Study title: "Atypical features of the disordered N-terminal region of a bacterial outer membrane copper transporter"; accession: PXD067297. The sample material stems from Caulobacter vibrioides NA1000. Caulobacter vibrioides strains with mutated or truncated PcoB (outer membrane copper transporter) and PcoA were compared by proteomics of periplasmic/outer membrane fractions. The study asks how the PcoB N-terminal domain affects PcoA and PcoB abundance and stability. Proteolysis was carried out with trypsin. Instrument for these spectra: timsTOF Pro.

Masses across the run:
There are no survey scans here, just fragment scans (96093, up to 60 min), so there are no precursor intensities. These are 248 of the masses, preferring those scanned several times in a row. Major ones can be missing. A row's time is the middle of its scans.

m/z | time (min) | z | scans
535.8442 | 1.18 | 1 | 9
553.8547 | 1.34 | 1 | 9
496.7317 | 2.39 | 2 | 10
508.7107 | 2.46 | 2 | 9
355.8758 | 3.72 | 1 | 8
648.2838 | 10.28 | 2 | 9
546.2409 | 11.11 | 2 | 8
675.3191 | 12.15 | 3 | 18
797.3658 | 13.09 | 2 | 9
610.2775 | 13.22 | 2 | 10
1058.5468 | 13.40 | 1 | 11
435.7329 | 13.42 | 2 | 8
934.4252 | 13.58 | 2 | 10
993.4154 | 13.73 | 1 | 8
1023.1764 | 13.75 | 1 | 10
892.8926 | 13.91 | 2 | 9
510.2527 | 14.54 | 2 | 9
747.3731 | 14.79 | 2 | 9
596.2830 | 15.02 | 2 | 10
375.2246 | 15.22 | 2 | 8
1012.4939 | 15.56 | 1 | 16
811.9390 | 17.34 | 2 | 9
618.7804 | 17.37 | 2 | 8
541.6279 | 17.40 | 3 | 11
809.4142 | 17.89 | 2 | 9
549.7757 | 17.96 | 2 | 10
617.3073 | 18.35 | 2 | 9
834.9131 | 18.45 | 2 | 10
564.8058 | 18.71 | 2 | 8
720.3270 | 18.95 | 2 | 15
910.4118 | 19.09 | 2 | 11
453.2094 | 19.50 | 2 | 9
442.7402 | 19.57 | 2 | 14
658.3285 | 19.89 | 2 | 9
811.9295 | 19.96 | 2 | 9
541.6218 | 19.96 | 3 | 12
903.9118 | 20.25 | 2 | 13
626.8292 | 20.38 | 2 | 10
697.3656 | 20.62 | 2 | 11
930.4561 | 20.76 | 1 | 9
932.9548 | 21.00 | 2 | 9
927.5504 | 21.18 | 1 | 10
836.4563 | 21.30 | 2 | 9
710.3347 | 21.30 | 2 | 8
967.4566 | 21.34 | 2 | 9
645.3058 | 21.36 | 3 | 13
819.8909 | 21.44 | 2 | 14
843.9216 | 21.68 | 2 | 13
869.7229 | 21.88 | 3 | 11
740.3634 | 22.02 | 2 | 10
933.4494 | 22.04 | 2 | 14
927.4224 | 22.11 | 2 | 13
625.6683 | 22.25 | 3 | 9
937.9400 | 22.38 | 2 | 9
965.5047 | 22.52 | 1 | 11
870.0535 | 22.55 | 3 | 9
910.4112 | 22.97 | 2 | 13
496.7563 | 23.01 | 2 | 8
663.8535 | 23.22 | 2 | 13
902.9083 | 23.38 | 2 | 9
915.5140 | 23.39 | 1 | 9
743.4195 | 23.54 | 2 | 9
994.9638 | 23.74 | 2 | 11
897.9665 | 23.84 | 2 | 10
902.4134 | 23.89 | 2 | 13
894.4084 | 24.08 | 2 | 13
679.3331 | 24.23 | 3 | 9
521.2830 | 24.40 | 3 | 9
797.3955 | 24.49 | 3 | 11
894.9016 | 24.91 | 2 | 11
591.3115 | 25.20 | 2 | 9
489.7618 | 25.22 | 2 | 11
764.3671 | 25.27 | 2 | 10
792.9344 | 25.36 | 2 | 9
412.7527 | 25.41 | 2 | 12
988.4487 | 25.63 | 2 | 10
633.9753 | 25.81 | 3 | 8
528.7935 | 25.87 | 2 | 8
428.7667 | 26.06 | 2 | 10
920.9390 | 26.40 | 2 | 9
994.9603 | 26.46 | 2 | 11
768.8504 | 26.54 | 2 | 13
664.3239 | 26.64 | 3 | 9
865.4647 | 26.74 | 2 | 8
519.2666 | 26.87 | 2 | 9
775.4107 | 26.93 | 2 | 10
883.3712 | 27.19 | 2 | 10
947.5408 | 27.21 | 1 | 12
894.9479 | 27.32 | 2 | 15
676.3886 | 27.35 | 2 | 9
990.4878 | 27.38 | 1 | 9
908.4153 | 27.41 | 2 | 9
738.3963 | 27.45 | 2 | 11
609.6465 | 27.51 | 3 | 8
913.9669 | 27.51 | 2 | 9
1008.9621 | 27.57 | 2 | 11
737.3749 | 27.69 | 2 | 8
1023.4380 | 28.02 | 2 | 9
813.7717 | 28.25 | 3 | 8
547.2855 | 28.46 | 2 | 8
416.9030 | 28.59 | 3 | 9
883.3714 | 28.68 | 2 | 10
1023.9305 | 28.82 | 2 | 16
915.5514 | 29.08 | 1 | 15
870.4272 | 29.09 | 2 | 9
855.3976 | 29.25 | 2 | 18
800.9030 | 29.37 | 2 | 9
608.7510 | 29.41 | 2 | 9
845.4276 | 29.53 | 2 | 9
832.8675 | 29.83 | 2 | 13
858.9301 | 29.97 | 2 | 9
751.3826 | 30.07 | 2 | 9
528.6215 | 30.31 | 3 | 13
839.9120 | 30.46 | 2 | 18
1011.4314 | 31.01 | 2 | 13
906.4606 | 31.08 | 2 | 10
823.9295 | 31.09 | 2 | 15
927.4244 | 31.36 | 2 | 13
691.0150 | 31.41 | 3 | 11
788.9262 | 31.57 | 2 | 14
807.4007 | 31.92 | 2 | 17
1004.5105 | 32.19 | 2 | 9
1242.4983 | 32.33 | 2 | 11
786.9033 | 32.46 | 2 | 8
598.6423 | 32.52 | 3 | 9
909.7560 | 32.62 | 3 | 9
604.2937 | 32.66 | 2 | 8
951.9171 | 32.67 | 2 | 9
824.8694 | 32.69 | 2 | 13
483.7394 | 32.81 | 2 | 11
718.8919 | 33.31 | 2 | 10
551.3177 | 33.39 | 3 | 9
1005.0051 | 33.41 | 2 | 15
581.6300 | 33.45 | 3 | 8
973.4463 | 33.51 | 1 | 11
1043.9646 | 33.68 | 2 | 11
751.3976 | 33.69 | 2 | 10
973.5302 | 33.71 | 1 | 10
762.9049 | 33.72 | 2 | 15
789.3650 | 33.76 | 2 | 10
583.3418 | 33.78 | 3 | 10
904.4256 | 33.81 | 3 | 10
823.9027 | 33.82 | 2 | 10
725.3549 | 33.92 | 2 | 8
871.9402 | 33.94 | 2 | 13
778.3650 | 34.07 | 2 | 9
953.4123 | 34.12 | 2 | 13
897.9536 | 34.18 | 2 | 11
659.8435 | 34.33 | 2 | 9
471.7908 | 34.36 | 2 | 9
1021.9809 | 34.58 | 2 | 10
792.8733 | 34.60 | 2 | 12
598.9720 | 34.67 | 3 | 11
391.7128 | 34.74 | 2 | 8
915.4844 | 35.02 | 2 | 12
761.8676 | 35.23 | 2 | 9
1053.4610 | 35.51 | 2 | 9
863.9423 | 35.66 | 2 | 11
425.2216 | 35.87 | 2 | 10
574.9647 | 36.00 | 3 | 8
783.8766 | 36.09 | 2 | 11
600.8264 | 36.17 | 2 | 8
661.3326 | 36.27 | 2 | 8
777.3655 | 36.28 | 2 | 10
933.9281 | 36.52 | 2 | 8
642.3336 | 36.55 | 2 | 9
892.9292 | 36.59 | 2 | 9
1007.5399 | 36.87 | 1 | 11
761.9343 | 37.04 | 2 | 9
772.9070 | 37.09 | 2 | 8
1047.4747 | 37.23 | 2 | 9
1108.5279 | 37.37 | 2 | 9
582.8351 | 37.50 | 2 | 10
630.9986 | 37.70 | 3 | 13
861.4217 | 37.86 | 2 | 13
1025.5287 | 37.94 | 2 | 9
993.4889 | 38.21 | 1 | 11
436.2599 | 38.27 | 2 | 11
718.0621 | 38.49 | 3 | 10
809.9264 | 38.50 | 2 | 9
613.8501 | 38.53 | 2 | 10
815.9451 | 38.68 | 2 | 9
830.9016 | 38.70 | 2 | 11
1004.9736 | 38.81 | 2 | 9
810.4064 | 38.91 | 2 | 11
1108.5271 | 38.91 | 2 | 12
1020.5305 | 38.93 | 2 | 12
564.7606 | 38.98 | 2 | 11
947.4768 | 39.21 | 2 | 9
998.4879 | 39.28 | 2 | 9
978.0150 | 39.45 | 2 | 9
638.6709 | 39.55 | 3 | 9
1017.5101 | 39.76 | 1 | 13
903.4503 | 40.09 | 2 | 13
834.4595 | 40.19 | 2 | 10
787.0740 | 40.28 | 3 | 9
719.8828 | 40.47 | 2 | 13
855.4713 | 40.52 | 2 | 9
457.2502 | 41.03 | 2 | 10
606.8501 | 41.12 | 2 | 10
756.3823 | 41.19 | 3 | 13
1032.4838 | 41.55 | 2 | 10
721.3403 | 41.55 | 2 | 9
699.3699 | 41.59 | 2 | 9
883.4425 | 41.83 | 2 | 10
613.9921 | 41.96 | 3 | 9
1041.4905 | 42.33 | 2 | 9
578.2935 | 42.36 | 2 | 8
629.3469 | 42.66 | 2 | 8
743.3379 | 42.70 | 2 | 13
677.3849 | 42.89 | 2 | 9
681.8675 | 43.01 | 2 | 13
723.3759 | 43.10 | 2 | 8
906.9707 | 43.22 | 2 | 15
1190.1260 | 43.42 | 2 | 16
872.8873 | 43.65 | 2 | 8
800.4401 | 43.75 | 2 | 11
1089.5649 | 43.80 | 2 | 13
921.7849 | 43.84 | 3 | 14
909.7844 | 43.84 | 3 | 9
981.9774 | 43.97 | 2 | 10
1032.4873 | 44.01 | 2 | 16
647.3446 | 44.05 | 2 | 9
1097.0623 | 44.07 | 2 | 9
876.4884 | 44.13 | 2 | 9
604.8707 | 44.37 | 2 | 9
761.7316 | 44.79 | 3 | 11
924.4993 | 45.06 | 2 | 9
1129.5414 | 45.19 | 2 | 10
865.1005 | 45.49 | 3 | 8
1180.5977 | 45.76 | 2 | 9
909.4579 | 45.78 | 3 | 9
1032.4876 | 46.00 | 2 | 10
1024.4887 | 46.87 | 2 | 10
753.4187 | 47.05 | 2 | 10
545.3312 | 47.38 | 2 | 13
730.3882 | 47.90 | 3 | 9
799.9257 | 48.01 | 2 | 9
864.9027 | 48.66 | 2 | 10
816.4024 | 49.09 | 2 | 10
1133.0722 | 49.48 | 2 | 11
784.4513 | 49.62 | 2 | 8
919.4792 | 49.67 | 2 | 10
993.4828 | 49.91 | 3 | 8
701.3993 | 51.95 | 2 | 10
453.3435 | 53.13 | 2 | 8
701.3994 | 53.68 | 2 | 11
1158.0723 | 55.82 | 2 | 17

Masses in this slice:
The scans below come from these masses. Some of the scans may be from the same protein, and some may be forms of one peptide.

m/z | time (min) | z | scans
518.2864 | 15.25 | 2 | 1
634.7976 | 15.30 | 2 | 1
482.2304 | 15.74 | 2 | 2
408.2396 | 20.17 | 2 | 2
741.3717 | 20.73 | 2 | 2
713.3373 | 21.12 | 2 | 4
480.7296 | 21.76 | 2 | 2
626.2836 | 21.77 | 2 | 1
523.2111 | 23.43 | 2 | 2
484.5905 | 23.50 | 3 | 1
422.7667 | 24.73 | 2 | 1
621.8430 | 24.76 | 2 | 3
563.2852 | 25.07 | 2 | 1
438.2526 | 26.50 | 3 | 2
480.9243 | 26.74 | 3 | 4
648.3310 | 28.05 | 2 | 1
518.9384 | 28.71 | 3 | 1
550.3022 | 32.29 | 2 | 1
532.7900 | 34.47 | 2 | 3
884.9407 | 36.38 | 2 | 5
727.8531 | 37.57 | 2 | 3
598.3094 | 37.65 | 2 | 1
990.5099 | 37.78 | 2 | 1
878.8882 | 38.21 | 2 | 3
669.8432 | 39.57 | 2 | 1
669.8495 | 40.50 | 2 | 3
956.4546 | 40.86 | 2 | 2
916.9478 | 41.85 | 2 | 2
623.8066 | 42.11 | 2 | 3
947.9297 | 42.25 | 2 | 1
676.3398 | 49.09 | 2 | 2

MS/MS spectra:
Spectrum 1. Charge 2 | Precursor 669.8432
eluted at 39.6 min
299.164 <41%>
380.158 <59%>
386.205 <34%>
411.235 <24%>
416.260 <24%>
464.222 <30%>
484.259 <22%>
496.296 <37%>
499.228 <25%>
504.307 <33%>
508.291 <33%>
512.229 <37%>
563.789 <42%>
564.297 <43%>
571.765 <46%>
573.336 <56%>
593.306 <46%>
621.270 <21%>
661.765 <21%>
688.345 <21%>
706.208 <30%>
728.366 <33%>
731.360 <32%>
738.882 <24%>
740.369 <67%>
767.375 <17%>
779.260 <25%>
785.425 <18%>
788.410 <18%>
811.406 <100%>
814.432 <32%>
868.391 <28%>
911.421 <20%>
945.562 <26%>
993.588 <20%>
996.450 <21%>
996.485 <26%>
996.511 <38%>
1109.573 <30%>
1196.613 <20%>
Fragment annotation: 811.41 y(7); 740.37 y(6); 593.31 y(5); 728.37 b(8)-H2O; 1109.57 y(10); 996.49 y(9); 1196.61 y(11)
ID: AASINAAFSTVMR (near certain)
From: DnaJ-like protein djlA (CCNA_02218, A0A0H3C8I2)

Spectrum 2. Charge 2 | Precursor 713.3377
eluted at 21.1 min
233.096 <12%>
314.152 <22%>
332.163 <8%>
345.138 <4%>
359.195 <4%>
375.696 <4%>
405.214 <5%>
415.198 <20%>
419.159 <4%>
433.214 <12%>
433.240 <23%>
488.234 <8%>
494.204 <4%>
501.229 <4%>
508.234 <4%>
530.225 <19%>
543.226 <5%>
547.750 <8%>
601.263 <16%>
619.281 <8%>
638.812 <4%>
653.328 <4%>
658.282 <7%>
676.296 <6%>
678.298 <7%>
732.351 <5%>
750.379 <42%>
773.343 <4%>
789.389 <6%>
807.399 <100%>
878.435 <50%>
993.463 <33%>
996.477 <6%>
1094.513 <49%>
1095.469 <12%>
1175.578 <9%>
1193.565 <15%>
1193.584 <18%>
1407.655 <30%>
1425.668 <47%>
Fragment annotation: 807.40 y(8); 878.44 y(9); 1094.51 y(11); 1425.67 precursor; 750.38 y(7); 993.46 y(10); 433.24 y(4); 314.15 b(3)-H2O; 415.20 b(4)-H2O; 530.23 b(5)-H2O; 1193.58 y(12); 601.26 b(6)-H2O; 433.21 b(4); 233.10 b(2); 1175.58 y(12)-H2O; 332.16 b(3); 547.75 y(11)++; 619.28 b(6); 488.23 y(10)-H2O++; 658.28 b(7)-H2O; 676.30 b(7); 789.39 y(8)-H2O; 405.21 a(4); 638.81 y(13)-H2O++; 345.14 internal TDAG; 375.70 y(7)++; 653.33 y(6); 773.34 b(8)
ID: MTVTDAGPGYANTK (near certain)
From: Pyruvate kinase (CCNA_02130, A0A0H3C915)

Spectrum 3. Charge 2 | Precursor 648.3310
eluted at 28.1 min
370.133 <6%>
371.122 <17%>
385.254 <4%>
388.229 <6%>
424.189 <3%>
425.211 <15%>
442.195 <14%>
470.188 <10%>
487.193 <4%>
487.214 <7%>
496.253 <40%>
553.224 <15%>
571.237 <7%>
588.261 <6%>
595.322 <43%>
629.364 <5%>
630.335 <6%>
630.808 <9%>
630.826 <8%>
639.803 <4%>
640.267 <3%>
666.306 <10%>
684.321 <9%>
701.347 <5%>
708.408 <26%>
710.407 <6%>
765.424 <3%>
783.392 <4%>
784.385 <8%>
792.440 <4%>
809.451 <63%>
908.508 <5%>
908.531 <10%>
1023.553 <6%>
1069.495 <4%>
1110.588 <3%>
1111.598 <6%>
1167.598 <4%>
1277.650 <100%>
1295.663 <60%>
Fragment annotation: 809.45 y(7); 1295.66 precursor; 595.32 y(5); 496.25 y(4); 708.41 y(6); 371.12 b(4)-NH3; 425.21 y(3); 908.53 y(8); 470.19 b(5)-NH3; 684.32 b(7)-NH3; 571.24 b(6)-NH3; 487.21 b(5); 588.26 b(6); 370.13 b(4)-H2O; 1023.55 y(9); 701.35 b(7); 783.39 b(8)-NH3; 792.44 y(7)-NH3; 1167.60 y(11); 1110.59 y(10)
ID: QGSDVTLVAYSR (near certain)
From: Pyruvate dehydrogenase E1 component subunit beta (CCNA_01800, A0A0H3C950)

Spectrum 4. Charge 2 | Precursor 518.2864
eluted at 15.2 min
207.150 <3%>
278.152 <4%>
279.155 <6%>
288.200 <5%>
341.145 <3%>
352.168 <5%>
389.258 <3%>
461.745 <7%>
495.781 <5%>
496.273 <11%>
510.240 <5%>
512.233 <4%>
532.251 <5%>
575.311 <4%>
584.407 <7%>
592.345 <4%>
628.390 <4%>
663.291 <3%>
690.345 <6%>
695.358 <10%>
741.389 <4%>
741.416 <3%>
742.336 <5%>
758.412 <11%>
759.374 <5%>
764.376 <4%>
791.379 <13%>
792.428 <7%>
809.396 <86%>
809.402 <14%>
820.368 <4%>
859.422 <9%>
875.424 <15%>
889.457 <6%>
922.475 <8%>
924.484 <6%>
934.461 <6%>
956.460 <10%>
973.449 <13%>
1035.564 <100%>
Fragment annotation: -
ID: none found

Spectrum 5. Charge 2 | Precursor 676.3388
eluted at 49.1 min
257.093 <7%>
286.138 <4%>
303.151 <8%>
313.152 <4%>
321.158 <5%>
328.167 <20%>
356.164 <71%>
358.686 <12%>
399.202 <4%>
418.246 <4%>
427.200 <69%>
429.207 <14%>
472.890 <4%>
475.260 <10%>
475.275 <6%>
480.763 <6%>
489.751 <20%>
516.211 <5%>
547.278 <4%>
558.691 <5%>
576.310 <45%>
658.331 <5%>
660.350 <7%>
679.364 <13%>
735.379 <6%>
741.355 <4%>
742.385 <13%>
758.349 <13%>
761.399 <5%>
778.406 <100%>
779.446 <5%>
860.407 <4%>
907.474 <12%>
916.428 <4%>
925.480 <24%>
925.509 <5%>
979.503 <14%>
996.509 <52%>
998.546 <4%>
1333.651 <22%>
Fragment annotation: 778.41 y(8); 356.16 b(3); 427.20 b(4); 996.51 y(10); 576.31 y(6); 925.48 y(9); 328.17 a(3); 489.75 y(10)-H2O++; 758.35 b(7)-H2O; 907.47 y(9)-H2O; 475.26 y(5); 257.09 b(2); 399.20 a(4); 418.25 y(4); 916.43 b(9)-H2O
ID: C(pyrocam)LVAFTTTGATAR (likely)
From: Pyruvate kinase (CCNA_02130, A0A0H3C915), if the peptide is right

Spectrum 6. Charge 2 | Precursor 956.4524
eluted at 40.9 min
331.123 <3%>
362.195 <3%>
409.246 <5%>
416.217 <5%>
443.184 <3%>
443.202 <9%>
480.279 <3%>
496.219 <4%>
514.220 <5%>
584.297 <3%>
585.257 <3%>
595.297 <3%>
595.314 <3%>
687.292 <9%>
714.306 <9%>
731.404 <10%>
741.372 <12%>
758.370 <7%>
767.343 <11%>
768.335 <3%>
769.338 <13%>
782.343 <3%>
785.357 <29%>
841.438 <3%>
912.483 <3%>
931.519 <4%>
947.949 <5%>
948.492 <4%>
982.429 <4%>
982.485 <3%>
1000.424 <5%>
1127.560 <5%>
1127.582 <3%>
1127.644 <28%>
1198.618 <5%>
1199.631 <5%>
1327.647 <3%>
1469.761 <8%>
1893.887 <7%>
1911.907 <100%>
Fragment annotation: 1911.91 precursor; 785.36 b(9); 767.34 b(9)-H2O; 714.31 b(8); 1199.63 y(11) M+1; 947.95 precursor-NH3++; 514.22 b(6); 409.25 y(3); 1198.62 y(11); 1000.42 b(11); 982.43 b(11)-H2O; 496.22 b(6)-H2O; 1127.58 y(10); 912.48 y(8); 443.18 b(5); 1327.65 y(12); 585.26 b(7); 841.44 y(7); 595.31 y(5); 480.28 y(4)
ID: GQGEAAAEASQAVFDAYVK (near certain)
From: Ubiquinol-cytochrome C reductase chaperone (CCNA_01429, A0A0H3C9C4)
Apparently also in the isolation window: SENLQDVPVSIQALGSQK (2+), giving 331.12 b(3); 687.29 b(6); 731.40 y(7); 931.52 y(9); 982.49 b(9); 1127.64 y(11)

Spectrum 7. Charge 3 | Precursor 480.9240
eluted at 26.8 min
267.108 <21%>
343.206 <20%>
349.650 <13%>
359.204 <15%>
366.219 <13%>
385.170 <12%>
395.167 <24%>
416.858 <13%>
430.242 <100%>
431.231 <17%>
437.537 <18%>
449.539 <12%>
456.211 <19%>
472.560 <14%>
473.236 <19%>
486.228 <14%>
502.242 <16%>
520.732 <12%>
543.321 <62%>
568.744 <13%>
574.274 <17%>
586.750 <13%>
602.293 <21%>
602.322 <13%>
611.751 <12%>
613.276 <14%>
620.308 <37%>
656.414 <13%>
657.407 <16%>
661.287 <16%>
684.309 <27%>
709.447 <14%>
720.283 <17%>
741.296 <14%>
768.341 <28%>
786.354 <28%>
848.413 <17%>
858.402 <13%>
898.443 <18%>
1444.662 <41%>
Fragment annotation: 430.24 y(4); 543.32 y(5); 768.34 b(7)-NH3; 684.31 b(6); 395.17 internal EHQ; 343.21 y(3); 898.44 b(8); 613.28 b(5); 656.41 y(6)
ID: AFEHQATILSAPR (near certain)
From: ATP-dependent dethiobiotin synthetase BioD (bioD, B8GVE1)

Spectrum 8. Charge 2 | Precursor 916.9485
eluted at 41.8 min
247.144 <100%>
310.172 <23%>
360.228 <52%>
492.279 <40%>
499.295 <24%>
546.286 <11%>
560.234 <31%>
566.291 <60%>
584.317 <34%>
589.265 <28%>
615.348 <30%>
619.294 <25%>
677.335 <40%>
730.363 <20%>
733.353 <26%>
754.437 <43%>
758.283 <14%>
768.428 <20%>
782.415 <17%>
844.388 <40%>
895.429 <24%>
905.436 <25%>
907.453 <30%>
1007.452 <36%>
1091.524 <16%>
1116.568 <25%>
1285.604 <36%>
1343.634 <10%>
Fragment annotation: 247.14 b(2); 566.29 y(5); 360.23 b(3); 677.34 b(6); 1285.60 y(11); 905.44 b(8); 310.17 y(2)
ID: VFLMGEEVAQYQGAYK (very likely)
From: Pyruvate dehydrogenase E1 component subunit beta (CCNA_01800, A0A0H3C950)

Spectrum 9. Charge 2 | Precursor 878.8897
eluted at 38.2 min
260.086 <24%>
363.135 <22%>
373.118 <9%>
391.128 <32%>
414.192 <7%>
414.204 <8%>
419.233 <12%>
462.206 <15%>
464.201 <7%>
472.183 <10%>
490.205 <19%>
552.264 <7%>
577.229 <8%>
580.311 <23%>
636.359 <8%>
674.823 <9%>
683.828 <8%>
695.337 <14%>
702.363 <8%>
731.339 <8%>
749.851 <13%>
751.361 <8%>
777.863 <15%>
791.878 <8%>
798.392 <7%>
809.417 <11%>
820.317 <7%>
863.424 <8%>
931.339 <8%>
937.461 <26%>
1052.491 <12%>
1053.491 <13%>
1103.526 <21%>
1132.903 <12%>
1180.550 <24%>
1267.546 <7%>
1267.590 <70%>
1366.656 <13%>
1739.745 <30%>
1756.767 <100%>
Fragment annotation: 1756.77 precursor; 1267.59 y(10); 391.13 b(4); 937.46 y(7); 1180.55 y(9); 260.09 b(3); 580.31 y(4); 363.14 a(4); 490.21 b(5); 777.86 y(13)++; 462.21 a(5); 695.34 y(5); 1053.49 y(8) M+1; 1366.66 y(11); 1052.49 y(8); 472.18 b(5)-H2O; 373.12 b(4)-H2O; 674.82 y(11)-H2O++; 577.23 b(6); 683.83 y(11)++; 931.34 b(9)-H2O; 820.32 b(8)
ID: SDGMVSQDELDYLER (near certain)
From: DnaJ-like protein djlA (CCNA_02218, A0A0H3C8I2)

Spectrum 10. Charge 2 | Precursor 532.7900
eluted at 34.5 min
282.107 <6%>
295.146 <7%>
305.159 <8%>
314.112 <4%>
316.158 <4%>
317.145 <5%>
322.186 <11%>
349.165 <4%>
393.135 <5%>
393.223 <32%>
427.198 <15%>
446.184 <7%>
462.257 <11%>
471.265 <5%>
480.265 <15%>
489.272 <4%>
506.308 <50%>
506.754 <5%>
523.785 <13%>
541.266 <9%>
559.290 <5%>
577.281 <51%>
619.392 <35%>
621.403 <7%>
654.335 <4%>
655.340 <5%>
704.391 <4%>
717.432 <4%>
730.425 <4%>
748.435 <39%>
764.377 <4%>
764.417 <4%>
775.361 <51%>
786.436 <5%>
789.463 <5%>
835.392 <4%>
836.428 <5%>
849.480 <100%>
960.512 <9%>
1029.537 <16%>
Fragment annotation: 849.48 y(7); 506.31 y(4); 748.44 y(6); 619.39 y(5); 393.22 y(3); 480.27 y(8)-H2O++; 523.79 precursor-H2O++; 322.19 y(2); 541.27 b(5)-H2O; 960.51 y(8)-NH3; 305.16 y(2)-NH3; 446.18 b(4); 317.15 b(3); 730.43 y(6)-H2O; 489.27 y(8)++
ID: SQTEILAFR (near certain)
From: DUF2975 domain-containing protein (CCNA_03390, A0A0H3CD54)

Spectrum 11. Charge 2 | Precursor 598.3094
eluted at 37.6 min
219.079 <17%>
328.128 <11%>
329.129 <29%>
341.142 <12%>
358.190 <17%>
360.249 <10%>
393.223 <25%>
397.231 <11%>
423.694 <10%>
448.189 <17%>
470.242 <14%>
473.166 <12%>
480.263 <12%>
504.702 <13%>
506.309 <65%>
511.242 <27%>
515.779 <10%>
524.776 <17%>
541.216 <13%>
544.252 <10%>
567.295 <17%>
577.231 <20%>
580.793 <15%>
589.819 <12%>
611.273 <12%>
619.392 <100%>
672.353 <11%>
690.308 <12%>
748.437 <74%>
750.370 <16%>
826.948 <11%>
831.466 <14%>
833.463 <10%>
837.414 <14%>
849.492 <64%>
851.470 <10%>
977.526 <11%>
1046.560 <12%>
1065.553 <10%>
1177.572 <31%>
Relative to scan 10, the neutral mass is about 131.04 Da heavier. Shared peaks include scan 10's y(3), y(4), y(5), y(6) and y(7). Moved by the same mass: scan 10's b(3) to 448.19 (b(4) here), b(4) to 577.23 (b(5) here).
Fragment annotation: 619.39 y(5); 748.44 y(6); 506.31 y(4); 849.49 y(7); 329.13 b(3)-H2O; 393.22 y(3); 577.23 b(5); 219.08 b(2); 448.19 b(4); 831.47 y(7)-H2O; 480.26 y(8)-H2O++; 1046.56 y(9)-H2O; 690.31 b(6); 977.53 y(8)
ID: MSQTEILAFR (near certain)
From: DUF2975 domain-containing protein (CCNA_03390, A0A0H3CD54)

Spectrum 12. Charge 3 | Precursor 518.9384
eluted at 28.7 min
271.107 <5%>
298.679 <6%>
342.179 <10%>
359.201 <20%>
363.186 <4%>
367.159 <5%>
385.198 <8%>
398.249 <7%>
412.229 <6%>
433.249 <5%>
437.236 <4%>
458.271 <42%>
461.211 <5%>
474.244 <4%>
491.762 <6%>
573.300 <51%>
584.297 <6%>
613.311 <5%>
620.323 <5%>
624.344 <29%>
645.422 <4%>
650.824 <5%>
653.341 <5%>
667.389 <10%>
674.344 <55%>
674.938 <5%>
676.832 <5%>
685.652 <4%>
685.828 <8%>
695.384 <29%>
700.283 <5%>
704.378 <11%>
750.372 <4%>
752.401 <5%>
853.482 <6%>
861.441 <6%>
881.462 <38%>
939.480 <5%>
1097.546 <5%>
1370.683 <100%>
Fragment annotation: 1370.68 y(12); 674.34 y(6); 573.30 y(5); 458.27 y(4); 881.46 b(8); 695.38 b(7); 624.34 b(6); 359.20 y(3); 342.18 y(3)-NH3; 667.39 a(7); 398.25 b(4); 491.76 b(9)++; 1097.55 b(10); 676.83 y(12)-H2O++
ID: ALGRPEAWTDVSPR (near certain)
From: ATP-dependent dethiobiotin synthetase BioD (bioD, B8GVE1)

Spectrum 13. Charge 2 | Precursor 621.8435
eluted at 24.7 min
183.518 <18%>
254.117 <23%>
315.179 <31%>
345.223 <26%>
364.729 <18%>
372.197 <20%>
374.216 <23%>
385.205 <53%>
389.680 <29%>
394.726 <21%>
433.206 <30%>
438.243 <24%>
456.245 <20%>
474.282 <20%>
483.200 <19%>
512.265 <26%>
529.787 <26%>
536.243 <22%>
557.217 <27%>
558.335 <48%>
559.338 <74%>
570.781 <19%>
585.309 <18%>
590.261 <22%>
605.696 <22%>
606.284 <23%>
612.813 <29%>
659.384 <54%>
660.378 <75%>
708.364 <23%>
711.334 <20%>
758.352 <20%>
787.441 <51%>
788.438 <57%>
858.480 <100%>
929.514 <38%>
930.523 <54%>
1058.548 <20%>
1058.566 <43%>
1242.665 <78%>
Fragment annotation: 858.48 y(8); 659.38 y(6); 385.21 b(4); 787.44 y(7); 558.34 y(5); 1058.57 y(10); 929.51 y(9); 529.79 y(10)++; 438.24 b(5)-H2O; 374.22 y(3); 456.25 b(5)
ID: ALEAAQTALAQR (near certain)
From: phosphoenolpyruvate--protein phosphotransferase (CCNA_00571, A0A0H3C647)

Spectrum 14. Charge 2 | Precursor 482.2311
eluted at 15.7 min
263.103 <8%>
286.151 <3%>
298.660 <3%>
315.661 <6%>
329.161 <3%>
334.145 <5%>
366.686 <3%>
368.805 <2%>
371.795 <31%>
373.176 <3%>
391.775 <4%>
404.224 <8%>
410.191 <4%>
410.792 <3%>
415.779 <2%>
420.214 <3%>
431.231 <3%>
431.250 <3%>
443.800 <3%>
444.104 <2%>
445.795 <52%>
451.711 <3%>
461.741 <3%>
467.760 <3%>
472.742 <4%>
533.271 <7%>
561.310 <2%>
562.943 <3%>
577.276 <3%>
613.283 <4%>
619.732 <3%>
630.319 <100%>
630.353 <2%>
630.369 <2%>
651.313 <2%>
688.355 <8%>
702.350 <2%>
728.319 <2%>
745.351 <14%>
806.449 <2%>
Fragment annotation: 630.32 y(5); 745.35 y(6); 263.10 internal FD; 404.22 y(3); 533.27 y(4); 315.66 y(5)++; 334.15 b(3); 613.28 y(5)-NH3; 373.18 y(6)++; 286.15 y(2)-NH3; 728.32 y(6)-NH3
ID: AFDPETQR (near certain)
From: Transcription-repair-coupling factor (mfd, A0A0H3C9F5)

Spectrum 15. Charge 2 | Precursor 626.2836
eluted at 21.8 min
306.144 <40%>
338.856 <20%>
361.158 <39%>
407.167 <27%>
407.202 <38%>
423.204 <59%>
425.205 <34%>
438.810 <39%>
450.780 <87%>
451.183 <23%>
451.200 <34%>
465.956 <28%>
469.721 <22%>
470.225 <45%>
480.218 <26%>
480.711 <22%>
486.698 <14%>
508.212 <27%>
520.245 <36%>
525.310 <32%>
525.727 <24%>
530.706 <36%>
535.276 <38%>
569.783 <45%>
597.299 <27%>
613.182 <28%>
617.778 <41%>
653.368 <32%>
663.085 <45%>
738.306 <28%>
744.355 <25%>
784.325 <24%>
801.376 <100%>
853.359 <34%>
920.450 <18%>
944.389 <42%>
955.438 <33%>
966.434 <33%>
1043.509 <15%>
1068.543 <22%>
Fragment annotation: 801.38 y(7); 520.25 y(9)++; 508.21 b(5); 480.22 a(5); 744.36 y(6); 784.33 b(7); 451.18 internal ESYA; 469.72 y(8)++
ID: (pyro)-QTTHGFESYAK (near certain)
From: DnaJ-like protein djlA (CCNA_02218, A0A0H3C8I2)

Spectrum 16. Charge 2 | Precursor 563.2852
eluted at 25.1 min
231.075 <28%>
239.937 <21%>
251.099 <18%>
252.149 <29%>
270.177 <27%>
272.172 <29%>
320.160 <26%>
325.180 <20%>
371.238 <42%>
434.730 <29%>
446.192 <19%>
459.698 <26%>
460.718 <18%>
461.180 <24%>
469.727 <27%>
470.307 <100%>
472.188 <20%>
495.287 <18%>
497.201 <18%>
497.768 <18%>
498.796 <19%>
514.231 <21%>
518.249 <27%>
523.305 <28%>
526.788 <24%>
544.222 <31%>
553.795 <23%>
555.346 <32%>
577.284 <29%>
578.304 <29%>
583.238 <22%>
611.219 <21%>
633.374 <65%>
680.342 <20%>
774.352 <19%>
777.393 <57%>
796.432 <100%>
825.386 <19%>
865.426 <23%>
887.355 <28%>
Fragment annotation: 470.31 y(4); 796.43 y(6); 633.37 y(5); 371.24 y(3); 272.17 y(2)
ID: GGQSYYVVPR (near certain)
From: Transcription-repair-coupling factor (mfd, A0A0H3C9F5)

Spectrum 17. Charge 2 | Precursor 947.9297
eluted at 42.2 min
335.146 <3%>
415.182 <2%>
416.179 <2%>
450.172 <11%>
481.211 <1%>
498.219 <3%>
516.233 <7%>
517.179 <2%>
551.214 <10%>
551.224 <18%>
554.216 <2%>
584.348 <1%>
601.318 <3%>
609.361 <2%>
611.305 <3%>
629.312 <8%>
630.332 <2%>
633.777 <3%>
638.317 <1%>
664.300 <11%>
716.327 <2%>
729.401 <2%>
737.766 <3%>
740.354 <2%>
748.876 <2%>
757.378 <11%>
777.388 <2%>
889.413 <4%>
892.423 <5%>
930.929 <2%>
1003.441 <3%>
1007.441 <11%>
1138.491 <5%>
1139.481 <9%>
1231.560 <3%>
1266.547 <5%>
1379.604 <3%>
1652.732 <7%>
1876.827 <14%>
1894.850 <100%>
Fragment annotation: 1894.85 precursor; 551.22 y(4); 1007.44 y(8); 664.30 y(5); 450.17 y(3); 757.38 b(7); 629.31 b(6); 1652.73 y(14); 516.23 b(5); 1266.55 y(10); 1138.49 y(9); 892.42 y(7); 498.22 b(5)-H2O; 633.78 y(10)++; 611.31 b(6)-H2O; 1231.56 b(11); 335.15 y(2); 1379.60 y(11); 1003.44 b(9); 601.32 a(6); 740.35 b(7)-NH3; 415.18 b(4); 777.39 y(6)
ID: LEGDTLQMDDLITDC(cam)R (near certain)
From: ATP-dependent dethiobiotin synthetase BioD (bioD, B8GVE1)

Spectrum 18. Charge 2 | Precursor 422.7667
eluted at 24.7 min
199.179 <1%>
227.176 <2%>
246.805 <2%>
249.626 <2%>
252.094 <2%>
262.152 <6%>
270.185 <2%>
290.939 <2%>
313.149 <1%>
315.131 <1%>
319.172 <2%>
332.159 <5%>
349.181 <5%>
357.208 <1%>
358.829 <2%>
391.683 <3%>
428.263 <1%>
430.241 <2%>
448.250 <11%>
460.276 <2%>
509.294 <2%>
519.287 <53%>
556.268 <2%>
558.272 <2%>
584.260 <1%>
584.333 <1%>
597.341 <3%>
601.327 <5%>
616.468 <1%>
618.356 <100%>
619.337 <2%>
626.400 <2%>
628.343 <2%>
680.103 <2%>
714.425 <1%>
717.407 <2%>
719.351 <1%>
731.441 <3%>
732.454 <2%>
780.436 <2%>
Fragment annotation: 618.36 y(6); 519.29 y(5); 448.25 y(4); 262.15 y(2); 349.18 y(3); 332.16 y(3)-NH3; 601.33 y(6)-NH3; 731.44 y(7); 430.24 y(4)-H2O; 227.18 b(2); 199.18 a(2)
ID: LIVAVSSR (near certain)
From: Methyltransferase (CCNA_00554, A0A0H3C5R0)

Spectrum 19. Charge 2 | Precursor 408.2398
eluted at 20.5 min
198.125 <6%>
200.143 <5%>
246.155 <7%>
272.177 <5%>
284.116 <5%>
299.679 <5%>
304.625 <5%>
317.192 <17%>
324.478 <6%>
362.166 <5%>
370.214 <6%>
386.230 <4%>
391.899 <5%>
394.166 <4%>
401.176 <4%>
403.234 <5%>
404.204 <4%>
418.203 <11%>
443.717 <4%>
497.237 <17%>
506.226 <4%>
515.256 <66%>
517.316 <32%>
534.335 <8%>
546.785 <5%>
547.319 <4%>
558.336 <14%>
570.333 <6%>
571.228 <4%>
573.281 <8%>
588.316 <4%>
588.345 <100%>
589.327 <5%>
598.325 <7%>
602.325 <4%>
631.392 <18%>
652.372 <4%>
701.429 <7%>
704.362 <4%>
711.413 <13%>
Fragment annotation: 588.35 y(6); 317.19 y(3); 246.16 y(2); 701.43 y(7)
ID: NIASIAAR (near certain)
From: DnaJ-like protein djlA (CCNA_02218, A0A0H3C8I2)

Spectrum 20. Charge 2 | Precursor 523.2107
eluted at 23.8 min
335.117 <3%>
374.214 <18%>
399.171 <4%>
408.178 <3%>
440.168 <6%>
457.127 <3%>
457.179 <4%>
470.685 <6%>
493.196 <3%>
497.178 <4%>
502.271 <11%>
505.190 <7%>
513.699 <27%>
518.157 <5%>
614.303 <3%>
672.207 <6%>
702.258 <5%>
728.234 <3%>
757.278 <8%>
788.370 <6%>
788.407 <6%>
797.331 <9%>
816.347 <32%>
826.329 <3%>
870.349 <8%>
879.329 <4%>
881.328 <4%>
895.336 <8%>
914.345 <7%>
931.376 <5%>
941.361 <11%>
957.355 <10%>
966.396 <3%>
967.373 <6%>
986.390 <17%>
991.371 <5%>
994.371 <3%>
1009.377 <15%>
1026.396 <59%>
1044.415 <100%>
Fragment annotation: -
ID: not identified

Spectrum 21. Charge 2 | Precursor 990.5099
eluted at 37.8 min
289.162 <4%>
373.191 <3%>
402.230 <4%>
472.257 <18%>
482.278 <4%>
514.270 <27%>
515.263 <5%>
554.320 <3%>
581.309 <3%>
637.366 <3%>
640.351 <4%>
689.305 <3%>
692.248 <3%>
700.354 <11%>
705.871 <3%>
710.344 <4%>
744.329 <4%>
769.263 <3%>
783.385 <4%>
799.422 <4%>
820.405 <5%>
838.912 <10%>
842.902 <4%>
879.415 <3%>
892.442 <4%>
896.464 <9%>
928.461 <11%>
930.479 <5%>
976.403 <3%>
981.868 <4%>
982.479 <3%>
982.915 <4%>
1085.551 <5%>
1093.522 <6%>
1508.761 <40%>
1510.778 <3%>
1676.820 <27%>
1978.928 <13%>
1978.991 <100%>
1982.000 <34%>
Fragment annotation: 1508.76 y(14); 514.27 y(5); 472.26 b(5); 700.35 y(6); 928.46 y(8); 896.46 b(9); 820.41 y(15)++; 640.35 b(7); 289.16 y(3); 799.42 y(7); 373.19 internal VAAM
ID: VVAAMPAQQGVEVWPQGGR (near certain)
From: Methyltransferase (CCNA_00554, A0A0H3C5R0)

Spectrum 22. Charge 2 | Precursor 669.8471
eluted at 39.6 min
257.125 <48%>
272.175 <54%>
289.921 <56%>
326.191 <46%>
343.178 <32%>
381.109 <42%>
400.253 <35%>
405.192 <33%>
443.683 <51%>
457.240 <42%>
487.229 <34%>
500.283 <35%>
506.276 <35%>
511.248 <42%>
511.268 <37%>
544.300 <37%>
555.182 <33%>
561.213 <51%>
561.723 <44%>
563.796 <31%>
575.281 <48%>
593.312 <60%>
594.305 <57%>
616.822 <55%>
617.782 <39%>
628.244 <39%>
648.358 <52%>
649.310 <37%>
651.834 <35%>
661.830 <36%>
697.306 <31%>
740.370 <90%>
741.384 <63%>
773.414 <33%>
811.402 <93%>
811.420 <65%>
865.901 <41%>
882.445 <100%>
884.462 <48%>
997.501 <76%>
Same precursor as scan 1 and at about the same time. The peaks in common include scan 1's y(5), y(6) and y(7).
Fragment annotation: 882.45 y(8); 740.37 y(6); 811.42 y(7); 593.31 y(5); 257.13 internal NAA; 511.25 b(6)-NH3; 457.24 b(5); 506.28 y(4)
ID: AASINAAFSTVMR (very likely)
From: DnaJ-like protein djlA (CCNA_02218, A0A0H3C8I2)

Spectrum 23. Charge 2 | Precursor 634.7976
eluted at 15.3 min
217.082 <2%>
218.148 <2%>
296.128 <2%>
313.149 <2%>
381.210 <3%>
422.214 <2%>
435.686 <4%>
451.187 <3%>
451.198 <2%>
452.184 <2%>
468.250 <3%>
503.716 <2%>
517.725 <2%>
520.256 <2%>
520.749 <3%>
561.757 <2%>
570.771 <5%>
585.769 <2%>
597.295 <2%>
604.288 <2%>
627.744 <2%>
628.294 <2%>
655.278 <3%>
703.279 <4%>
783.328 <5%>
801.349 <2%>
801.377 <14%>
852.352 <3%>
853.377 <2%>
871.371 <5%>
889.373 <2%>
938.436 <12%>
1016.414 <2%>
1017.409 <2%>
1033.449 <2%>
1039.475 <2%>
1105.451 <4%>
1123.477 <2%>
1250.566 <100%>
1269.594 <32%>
Relative to scan 15, this peptide measures about 17.03 Da heavier. The peaks in common include scan 15's y(7) and y(9)++. Moved by the same mass: that scan's b(7) to 801.35.
Fragment annotation: 801.38 y(7); 938.44 y(8); 871.37 b(8)-NH3; 570.77 y(10)++; 783.33 b(7)-H2O; 435.69 b(8)-H2O++; 1105.45 b(10)-NH3; 655.28 b(6)-NH3; 381.21 y(3); 468.25 y(4); 1039.48 y(9); 801.35 b(7); 1033.45 b(9)-H2O; 313.15 b(3)-H2O; 218.15 y(2); 561.76 b(10)++; 520.26 y(9)++; 597.30 y(5); 451.20 b(4)-NH3
ID: QTTHGFESYAK (near certain)
From: DnaJ-like protein djlA (CCNA_02218, A0A0H3C8I2)

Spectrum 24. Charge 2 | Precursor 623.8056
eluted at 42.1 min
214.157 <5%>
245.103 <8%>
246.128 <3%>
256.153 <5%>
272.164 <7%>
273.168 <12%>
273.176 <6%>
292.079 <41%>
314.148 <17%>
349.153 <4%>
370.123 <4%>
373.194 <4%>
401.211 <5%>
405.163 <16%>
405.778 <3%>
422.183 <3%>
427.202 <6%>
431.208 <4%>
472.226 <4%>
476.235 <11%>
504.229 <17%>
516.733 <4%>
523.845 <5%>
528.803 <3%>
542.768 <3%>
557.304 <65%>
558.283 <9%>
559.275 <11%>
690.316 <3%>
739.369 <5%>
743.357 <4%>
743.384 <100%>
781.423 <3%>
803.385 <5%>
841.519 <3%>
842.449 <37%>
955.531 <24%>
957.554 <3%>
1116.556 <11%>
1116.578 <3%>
Fragment annotation: 743.38 y(6); 557.30 y(5); 292.08 b(2); 842.45 y(7); 955.53 y(8); 504.23 b(4); 405.16 b(3); 476.24 a(4); 558.28 y(9)++; 401.21 y(3); 690.32 b(5)
ID: MC(cam)LVWGVEPR (near certain)
From: Pyruvate kinase (CCNA_02130, A0A0H3C915)

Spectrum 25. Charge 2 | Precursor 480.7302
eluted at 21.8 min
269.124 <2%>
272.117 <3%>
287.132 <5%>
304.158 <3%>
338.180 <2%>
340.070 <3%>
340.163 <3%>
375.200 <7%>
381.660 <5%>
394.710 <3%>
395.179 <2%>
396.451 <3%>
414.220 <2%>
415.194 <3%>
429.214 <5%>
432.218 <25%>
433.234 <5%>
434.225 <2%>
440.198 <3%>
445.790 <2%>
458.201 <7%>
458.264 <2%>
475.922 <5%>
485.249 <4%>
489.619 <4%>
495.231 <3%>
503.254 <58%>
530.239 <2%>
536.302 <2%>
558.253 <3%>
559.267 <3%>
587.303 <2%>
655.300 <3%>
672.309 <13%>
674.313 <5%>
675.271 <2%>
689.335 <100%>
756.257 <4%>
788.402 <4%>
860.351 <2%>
Fragment annotation: 689.34 y(6); 503.25 y(5); 432.22 y(4); 672.31 y(6)-NH3; 458.20 b(4); 375.20 y(3); 287.13 y(2)-NH3; 485.25 y(5)-H2O; 788.40 y(7); 415.19 y(4)-NH3; 304.16 y(2); 394.71 y(7)++
ID: DGVWAGAER (near certain)
From: Methyltransferase (CCNA_00554, A0A0H3C5R0)

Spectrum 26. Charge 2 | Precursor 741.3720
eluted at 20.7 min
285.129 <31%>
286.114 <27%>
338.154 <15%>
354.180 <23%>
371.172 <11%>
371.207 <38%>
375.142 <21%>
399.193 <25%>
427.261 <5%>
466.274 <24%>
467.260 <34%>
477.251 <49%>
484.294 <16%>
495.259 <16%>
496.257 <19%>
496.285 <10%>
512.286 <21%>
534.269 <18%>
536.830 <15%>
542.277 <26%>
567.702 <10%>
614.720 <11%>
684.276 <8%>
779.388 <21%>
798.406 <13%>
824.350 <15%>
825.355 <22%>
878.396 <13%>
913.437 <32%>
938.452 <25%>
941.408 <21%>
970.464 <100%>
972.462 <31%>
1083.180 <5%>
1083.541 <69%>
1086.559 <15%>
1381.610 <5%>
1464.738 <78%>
Fragment annotation: 970.46 y(9); 1083.54 y(10); 913.44 y(8); 286.11 b(4); 542.28 y(10)++; 399.19 b(5); 512.29 b(6); 495.26 b(6)-NH3; 798.41 y(7)
ID: GGGNLLGDEQSGHIK (very likely)
From: Transcription-repair-coupling factor (mfd, A0A0H3C9F5)

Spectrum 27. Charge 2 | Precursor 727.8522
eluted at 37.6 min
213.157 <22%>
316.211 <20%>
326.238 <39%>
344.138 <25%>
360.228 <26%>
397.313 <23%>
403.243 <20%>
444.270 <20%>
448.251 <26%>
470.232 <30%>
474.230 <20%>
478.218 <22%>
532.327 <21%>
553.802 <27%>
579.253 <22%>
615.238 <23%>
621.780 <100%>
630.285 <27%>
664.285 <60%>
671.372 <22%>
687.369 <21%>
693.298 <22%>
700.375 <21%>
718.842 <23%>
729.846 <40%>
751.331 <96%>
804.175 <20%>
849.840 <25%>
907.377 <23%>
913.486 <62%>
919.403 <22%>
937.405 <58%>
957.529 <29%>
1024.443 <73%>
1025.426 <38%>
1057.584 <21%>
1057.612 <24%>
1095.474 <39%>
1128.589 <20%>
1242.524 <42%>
Fragment annotation: 621.78 y(11)++; 751.33 y(7); 1024.44 y(9); 664.29 y(6); 937.41 y(8); 1242.52 y(11); 1095.47 y(10); 360.23 b(3); 718.84 precursor-H2O++; 478.22 y(4); 919.40 y(8)-H2O; 213.16 b(2)
ID: VLFASWSEGSSER (near certain)
From: Transcription-repair-coupling factor (mfd, A0A0H3C9F5)

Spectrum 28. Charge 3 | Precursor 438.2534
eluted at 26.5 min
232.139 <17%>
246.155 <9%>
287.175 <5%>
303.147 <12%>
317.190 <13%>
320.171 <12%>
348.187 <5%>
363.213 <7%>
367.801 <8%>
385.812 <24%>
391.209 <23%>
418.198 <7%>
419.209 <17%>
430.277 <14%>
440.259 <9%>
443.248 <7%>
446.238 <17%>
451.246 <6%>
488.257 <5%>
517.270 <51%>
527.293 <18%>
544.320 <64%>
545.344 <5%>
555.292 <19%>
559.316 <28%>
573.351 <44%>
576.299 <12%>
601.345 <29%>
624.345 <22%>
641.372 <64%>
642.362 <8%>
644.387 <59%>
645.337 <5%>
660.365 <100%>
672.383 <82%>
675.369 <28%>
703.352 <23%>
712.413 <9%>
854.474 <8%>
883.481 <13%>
Fragment annotation: 672.38 b(6); 544.32 y(5); 641.37 y(6); 644.39 a(6); 573.35 a(5); 601.35 b(5); 391.21 b(3); 624.35 y(6)-NH3; 527.29 y(5)-NH3; 430.28 y(4); 317.19 y(3); 883.48 b(8); 303.15 b(2)-NH3; 320.17 b(2); 712.41 y(7); 246.16 y(2); 363.21 a(3); 488.26 b(4)
ID: YRAPLAPNIAAR (likely); or YRAPLAPNLAAR (long shot)
From: ATP-dependent dethiobiotin synthetase BioD (bioD, B8GVE1)

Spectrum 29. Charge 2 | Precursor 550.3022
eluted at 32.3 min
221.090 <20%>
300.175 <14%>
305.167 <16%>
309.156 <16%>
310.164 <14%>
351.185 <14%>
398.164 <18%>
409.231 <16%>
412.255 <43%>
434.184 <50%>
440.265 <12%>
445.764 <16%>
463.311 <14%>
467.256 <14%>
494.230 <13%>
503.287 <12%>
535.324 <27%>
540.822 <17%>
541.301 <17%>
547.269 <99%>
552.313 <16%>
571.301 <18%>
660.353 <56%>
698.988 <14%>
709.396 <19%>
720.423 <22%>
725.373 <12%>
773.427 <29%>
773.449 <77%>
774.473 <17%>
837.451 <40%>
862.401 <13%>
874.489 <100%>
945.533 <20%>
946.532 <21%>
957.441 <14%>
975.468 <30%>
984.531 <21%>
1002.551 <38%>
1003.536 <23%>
Fragment annotation: 874.49 y(8); 547.27 y(5); 773.45 y(7); 660.35 y(6); 434.18 y(4); 1002.55 y(10); 535.32 b(6)-H2O; 984.53 y(10)-H2O; 946.53 y(9) M+1; 945.53 y(9); 541.30 precursor-H2O++; 309.16 b(4)-H2O
ID: PGATLLLDDGK (near certain)
From: Pyruvate kinase (CCNA_02130, A0A0H3C915)

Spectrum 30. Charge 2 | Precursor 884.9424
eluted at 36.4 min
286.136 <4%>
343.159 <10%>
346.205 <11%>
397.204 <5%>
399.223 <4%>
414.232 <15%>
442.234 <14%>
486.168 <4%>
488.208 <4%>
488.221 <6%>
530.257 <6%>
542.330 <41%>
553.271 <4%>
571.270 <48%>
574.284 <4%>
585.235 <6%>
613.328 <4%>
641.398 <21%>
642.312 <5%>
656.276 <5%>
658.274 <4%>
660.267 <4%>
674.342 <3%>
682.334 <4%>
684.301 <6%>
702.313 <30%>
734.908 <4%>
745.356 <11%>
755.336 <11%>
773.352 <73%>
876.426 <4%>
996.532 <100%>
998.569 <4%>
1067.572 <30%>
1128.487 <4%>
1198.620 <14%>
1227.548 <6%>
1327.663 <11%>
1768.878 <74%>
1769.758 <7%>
Fragment annotation: 996.53 y(9); 1768.88 precursor; 773.35 b(8); 571.27 b(6); 542.33 y(5); 702.31 b(7); 1067.57 y(10); 641.40 y(6); 414.23 a(5); 1198.62 y(11); 442.23 b(5); 755.34 b(8)-H2O; 346.21 y(3); 1327.66 y(12); 745.36 a(8); 343.16 b(4); 684.30 b(7)-H2O; 1227.55 b(12); 1128.49 b(11); 553.27 b(6)-H2O; 286.14 b(3); 876.43 precursor-NH3++; 399.22 internal LGVE
ID: GDLGVEMAPEEVPVAQK (near certain)
From: Pyruvate kinase (CCNA_02130, A0A0H3C915)

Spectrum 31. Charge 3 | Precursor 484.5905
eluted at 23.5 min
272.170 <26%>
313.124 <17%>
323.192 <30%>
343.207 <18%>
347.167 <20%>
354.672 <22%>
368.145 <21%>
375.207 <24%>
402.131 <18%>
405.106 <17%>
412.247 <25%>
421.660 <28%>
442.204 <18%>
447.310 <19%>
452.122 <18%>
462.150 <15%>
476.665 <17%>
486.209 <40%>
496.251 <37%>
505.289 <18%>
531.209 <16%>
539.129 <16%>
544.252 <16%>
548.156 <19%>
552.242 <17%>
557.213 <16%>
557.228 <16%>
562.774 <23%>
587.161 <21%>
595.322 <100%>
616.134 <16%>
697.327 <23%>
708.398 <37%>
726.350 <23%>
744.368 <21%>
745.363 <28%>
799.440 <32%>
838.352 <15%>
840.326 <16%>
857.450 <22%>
Against scan 3, this peptide measures about 156.10 Da heavier. Recurring here: scan 3's y(4), y(5) and y(6). Shifted by that mass: that scan's b(6) to 744.37 (b(7) here), b(7) to 857.45 (b(8) here).
Fragment annotation: 595.32 y(5); 708.40 y(6); 496.25 y(4); 726.35 b(7)-H2O; 857.45 b(8); 744.37 b(7); 544.25 b(5)
ID: RQGSDVTLVAYSR (very likely)
From: Pyruvate dehydrogenase E1 component subunit beta (CCNA_01800, A0A0H3C950)

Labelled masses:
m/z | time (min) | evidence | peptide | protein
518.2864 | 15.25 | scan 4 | no label | -
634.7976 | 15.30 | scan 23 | QTTHGFESYAK | DnaJ-like protein djlA (A0A0H3C8I2)
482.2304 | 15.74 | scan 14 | AFDPETQR | mfd
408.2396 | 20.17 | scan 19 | NIASIAAR | DnaJ-like protein djlA (A0A0H3C8I2)
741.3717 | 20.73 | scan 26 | GGGNLLGDEQSGHIK | mfd
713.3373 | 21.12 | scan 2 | MTVTDAGPGYANTK | Pyruvate kinase (A0A0H3C915)
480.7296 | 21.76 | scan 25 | DGVWAGAER | Methyltransferase (A0A0H3C5R0)
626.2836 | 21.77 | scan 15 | (pyro)-QTTHGFESYAK | DnaJ-like protein djlA (A0A0H3C8I2)
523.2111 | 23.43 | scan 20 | no label | -
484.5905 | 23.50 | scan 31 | RQGSDVTLVAYSR | Pyruvate dehydrogenase E1 component subunit beta (A0A0H3C950)
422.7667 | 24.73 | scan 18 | LIVAVSSR | Methyltransferase (A0A0H3C5R0)
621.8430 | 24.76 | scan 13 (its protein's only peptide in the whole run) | ALEAAQTALAQR | phosphoenolpyruvate--protein phosphotransferase (A0A0H3C647) (rests on one peptide)
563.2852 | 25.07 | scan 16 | GGQSYYVVPR | mfd
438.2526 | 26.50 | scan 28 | YRAPLAPNIAAR (I or L uncertain) | bioD
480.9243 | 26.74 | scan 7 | AFEHQATILSAPR | bioD
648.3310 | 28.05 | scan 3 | QGSDVTLVAYSR | Pyruvate dehydrogenase E1 component subunit beta (A0A0H3C950)
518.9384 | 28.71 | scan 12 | ALGRPEAWTDVSPR | bioD
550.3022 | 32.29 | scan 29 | PGATLLLDDGK | Pyruvate kinase (A0A0H3C915)
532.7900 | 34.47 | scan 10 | SQTEILAFR | DUF2975 domain-containing protein (A0A0H3CD54)
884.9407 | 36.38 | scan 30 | GDLGVEMAPEEVPVAQK | Pyruvate kinase (A0A0H3C915)
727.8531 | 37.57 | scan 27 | VLFASWSEGSSER | mfd
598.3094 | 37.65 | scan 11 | MSQTEILAFR | DUF2975 domain-containing protein (A0A0H3CD54)
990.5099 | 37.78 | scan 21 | VVAAMPAQQGVEVWPQGGR | Methyltransferase (A0A0H3C5R0)
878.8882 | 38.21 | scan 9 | SDGMVSQDELDYLER | DnaJ-like protein djlA (A0A0H3C8I2)
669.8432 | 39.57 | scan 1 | AASINAAFSTVMR | DnaJ-like protein djlA (A0A0H3C8I2)
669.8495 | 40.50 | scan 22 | AASINAAFSTVMR | DnaJ-like protein djlA (A0A0H3C8I2)
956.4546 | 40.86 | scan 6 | GQGEAAAEASQAVFDAYVK | Ubiquinol-cytochrome C reductase chaperone (A0A0H3C9C4)
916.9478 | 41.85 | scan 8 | VFLMGEEVAQYQGAYK | Pyruvate dehydrogenase E1 component subunit beta (A0A0H3C950)
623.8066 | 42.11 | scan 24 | MC(cam)LVWGVEPR | Pyruvate kinase (A0A0H3C915)
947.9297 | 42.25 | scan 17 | LEGDTLQMDDLITDC(cam)R | bioD
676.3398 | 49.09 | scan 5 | C(pyrocam)LVAFTTTGATAR (uncertain) | Pyruvate kinase (A0A0H3C915), if the peptide is right

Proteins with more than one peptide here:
- Scans 1, 9, 15, 19, 22 and 23: 4 peptides of DnaJ-like protein djlA (CCNA_02218, A0A0H3C8I2). These scans cover residues 6-13, 83-93, 119-133 and 208-220 of its 231 residues.
- Scans 2, 24, 29 and 30: 4 peptides of Pyruvate kinase (CCNA_02130, A0A0H3C915). These scans cover residues 120-130, 133-146, 242-258 and 407-416 of its 476 residues. Scan 5 may belong here too.
- Scans 3, 8 and 31: 3 peptides of Pyruvate dehydrogenase E1 component subunit beta (CCNA_01800, A0A0H3C950). These scans cover residues 148-163 and 324-336 of its 450 residues.
- Scans 7, 12, 17 and 28: 4 peptides of ATP-dependent dethiobiotin synthetase BioD (bioD, B8GVE1). These scans cover residues 59-72, 74-101 and 192-204 of its 219 residues.
- Scans 10 and 11: 2 peptides of DUF2975 domain-containing protein (CCNA_03390, A0A0H3CD54). These scans cover residues 1-10 of its 166 residues.
- Scans 14, 16, 26 and 27: 4 peptides of Transcription-repair-coupling factor (mfd, A0A0H3C9F5). These scans cover residues 197-204, 393-405, 815-824 and 960-974 of its 1155 residues.
- Scans 18, 21 and 25: 3 peptides of Methyltransferase (CCNA_00554, A0A0H3C5R0). These scans cover residues 60-78 and 128-144 of its 268 residues.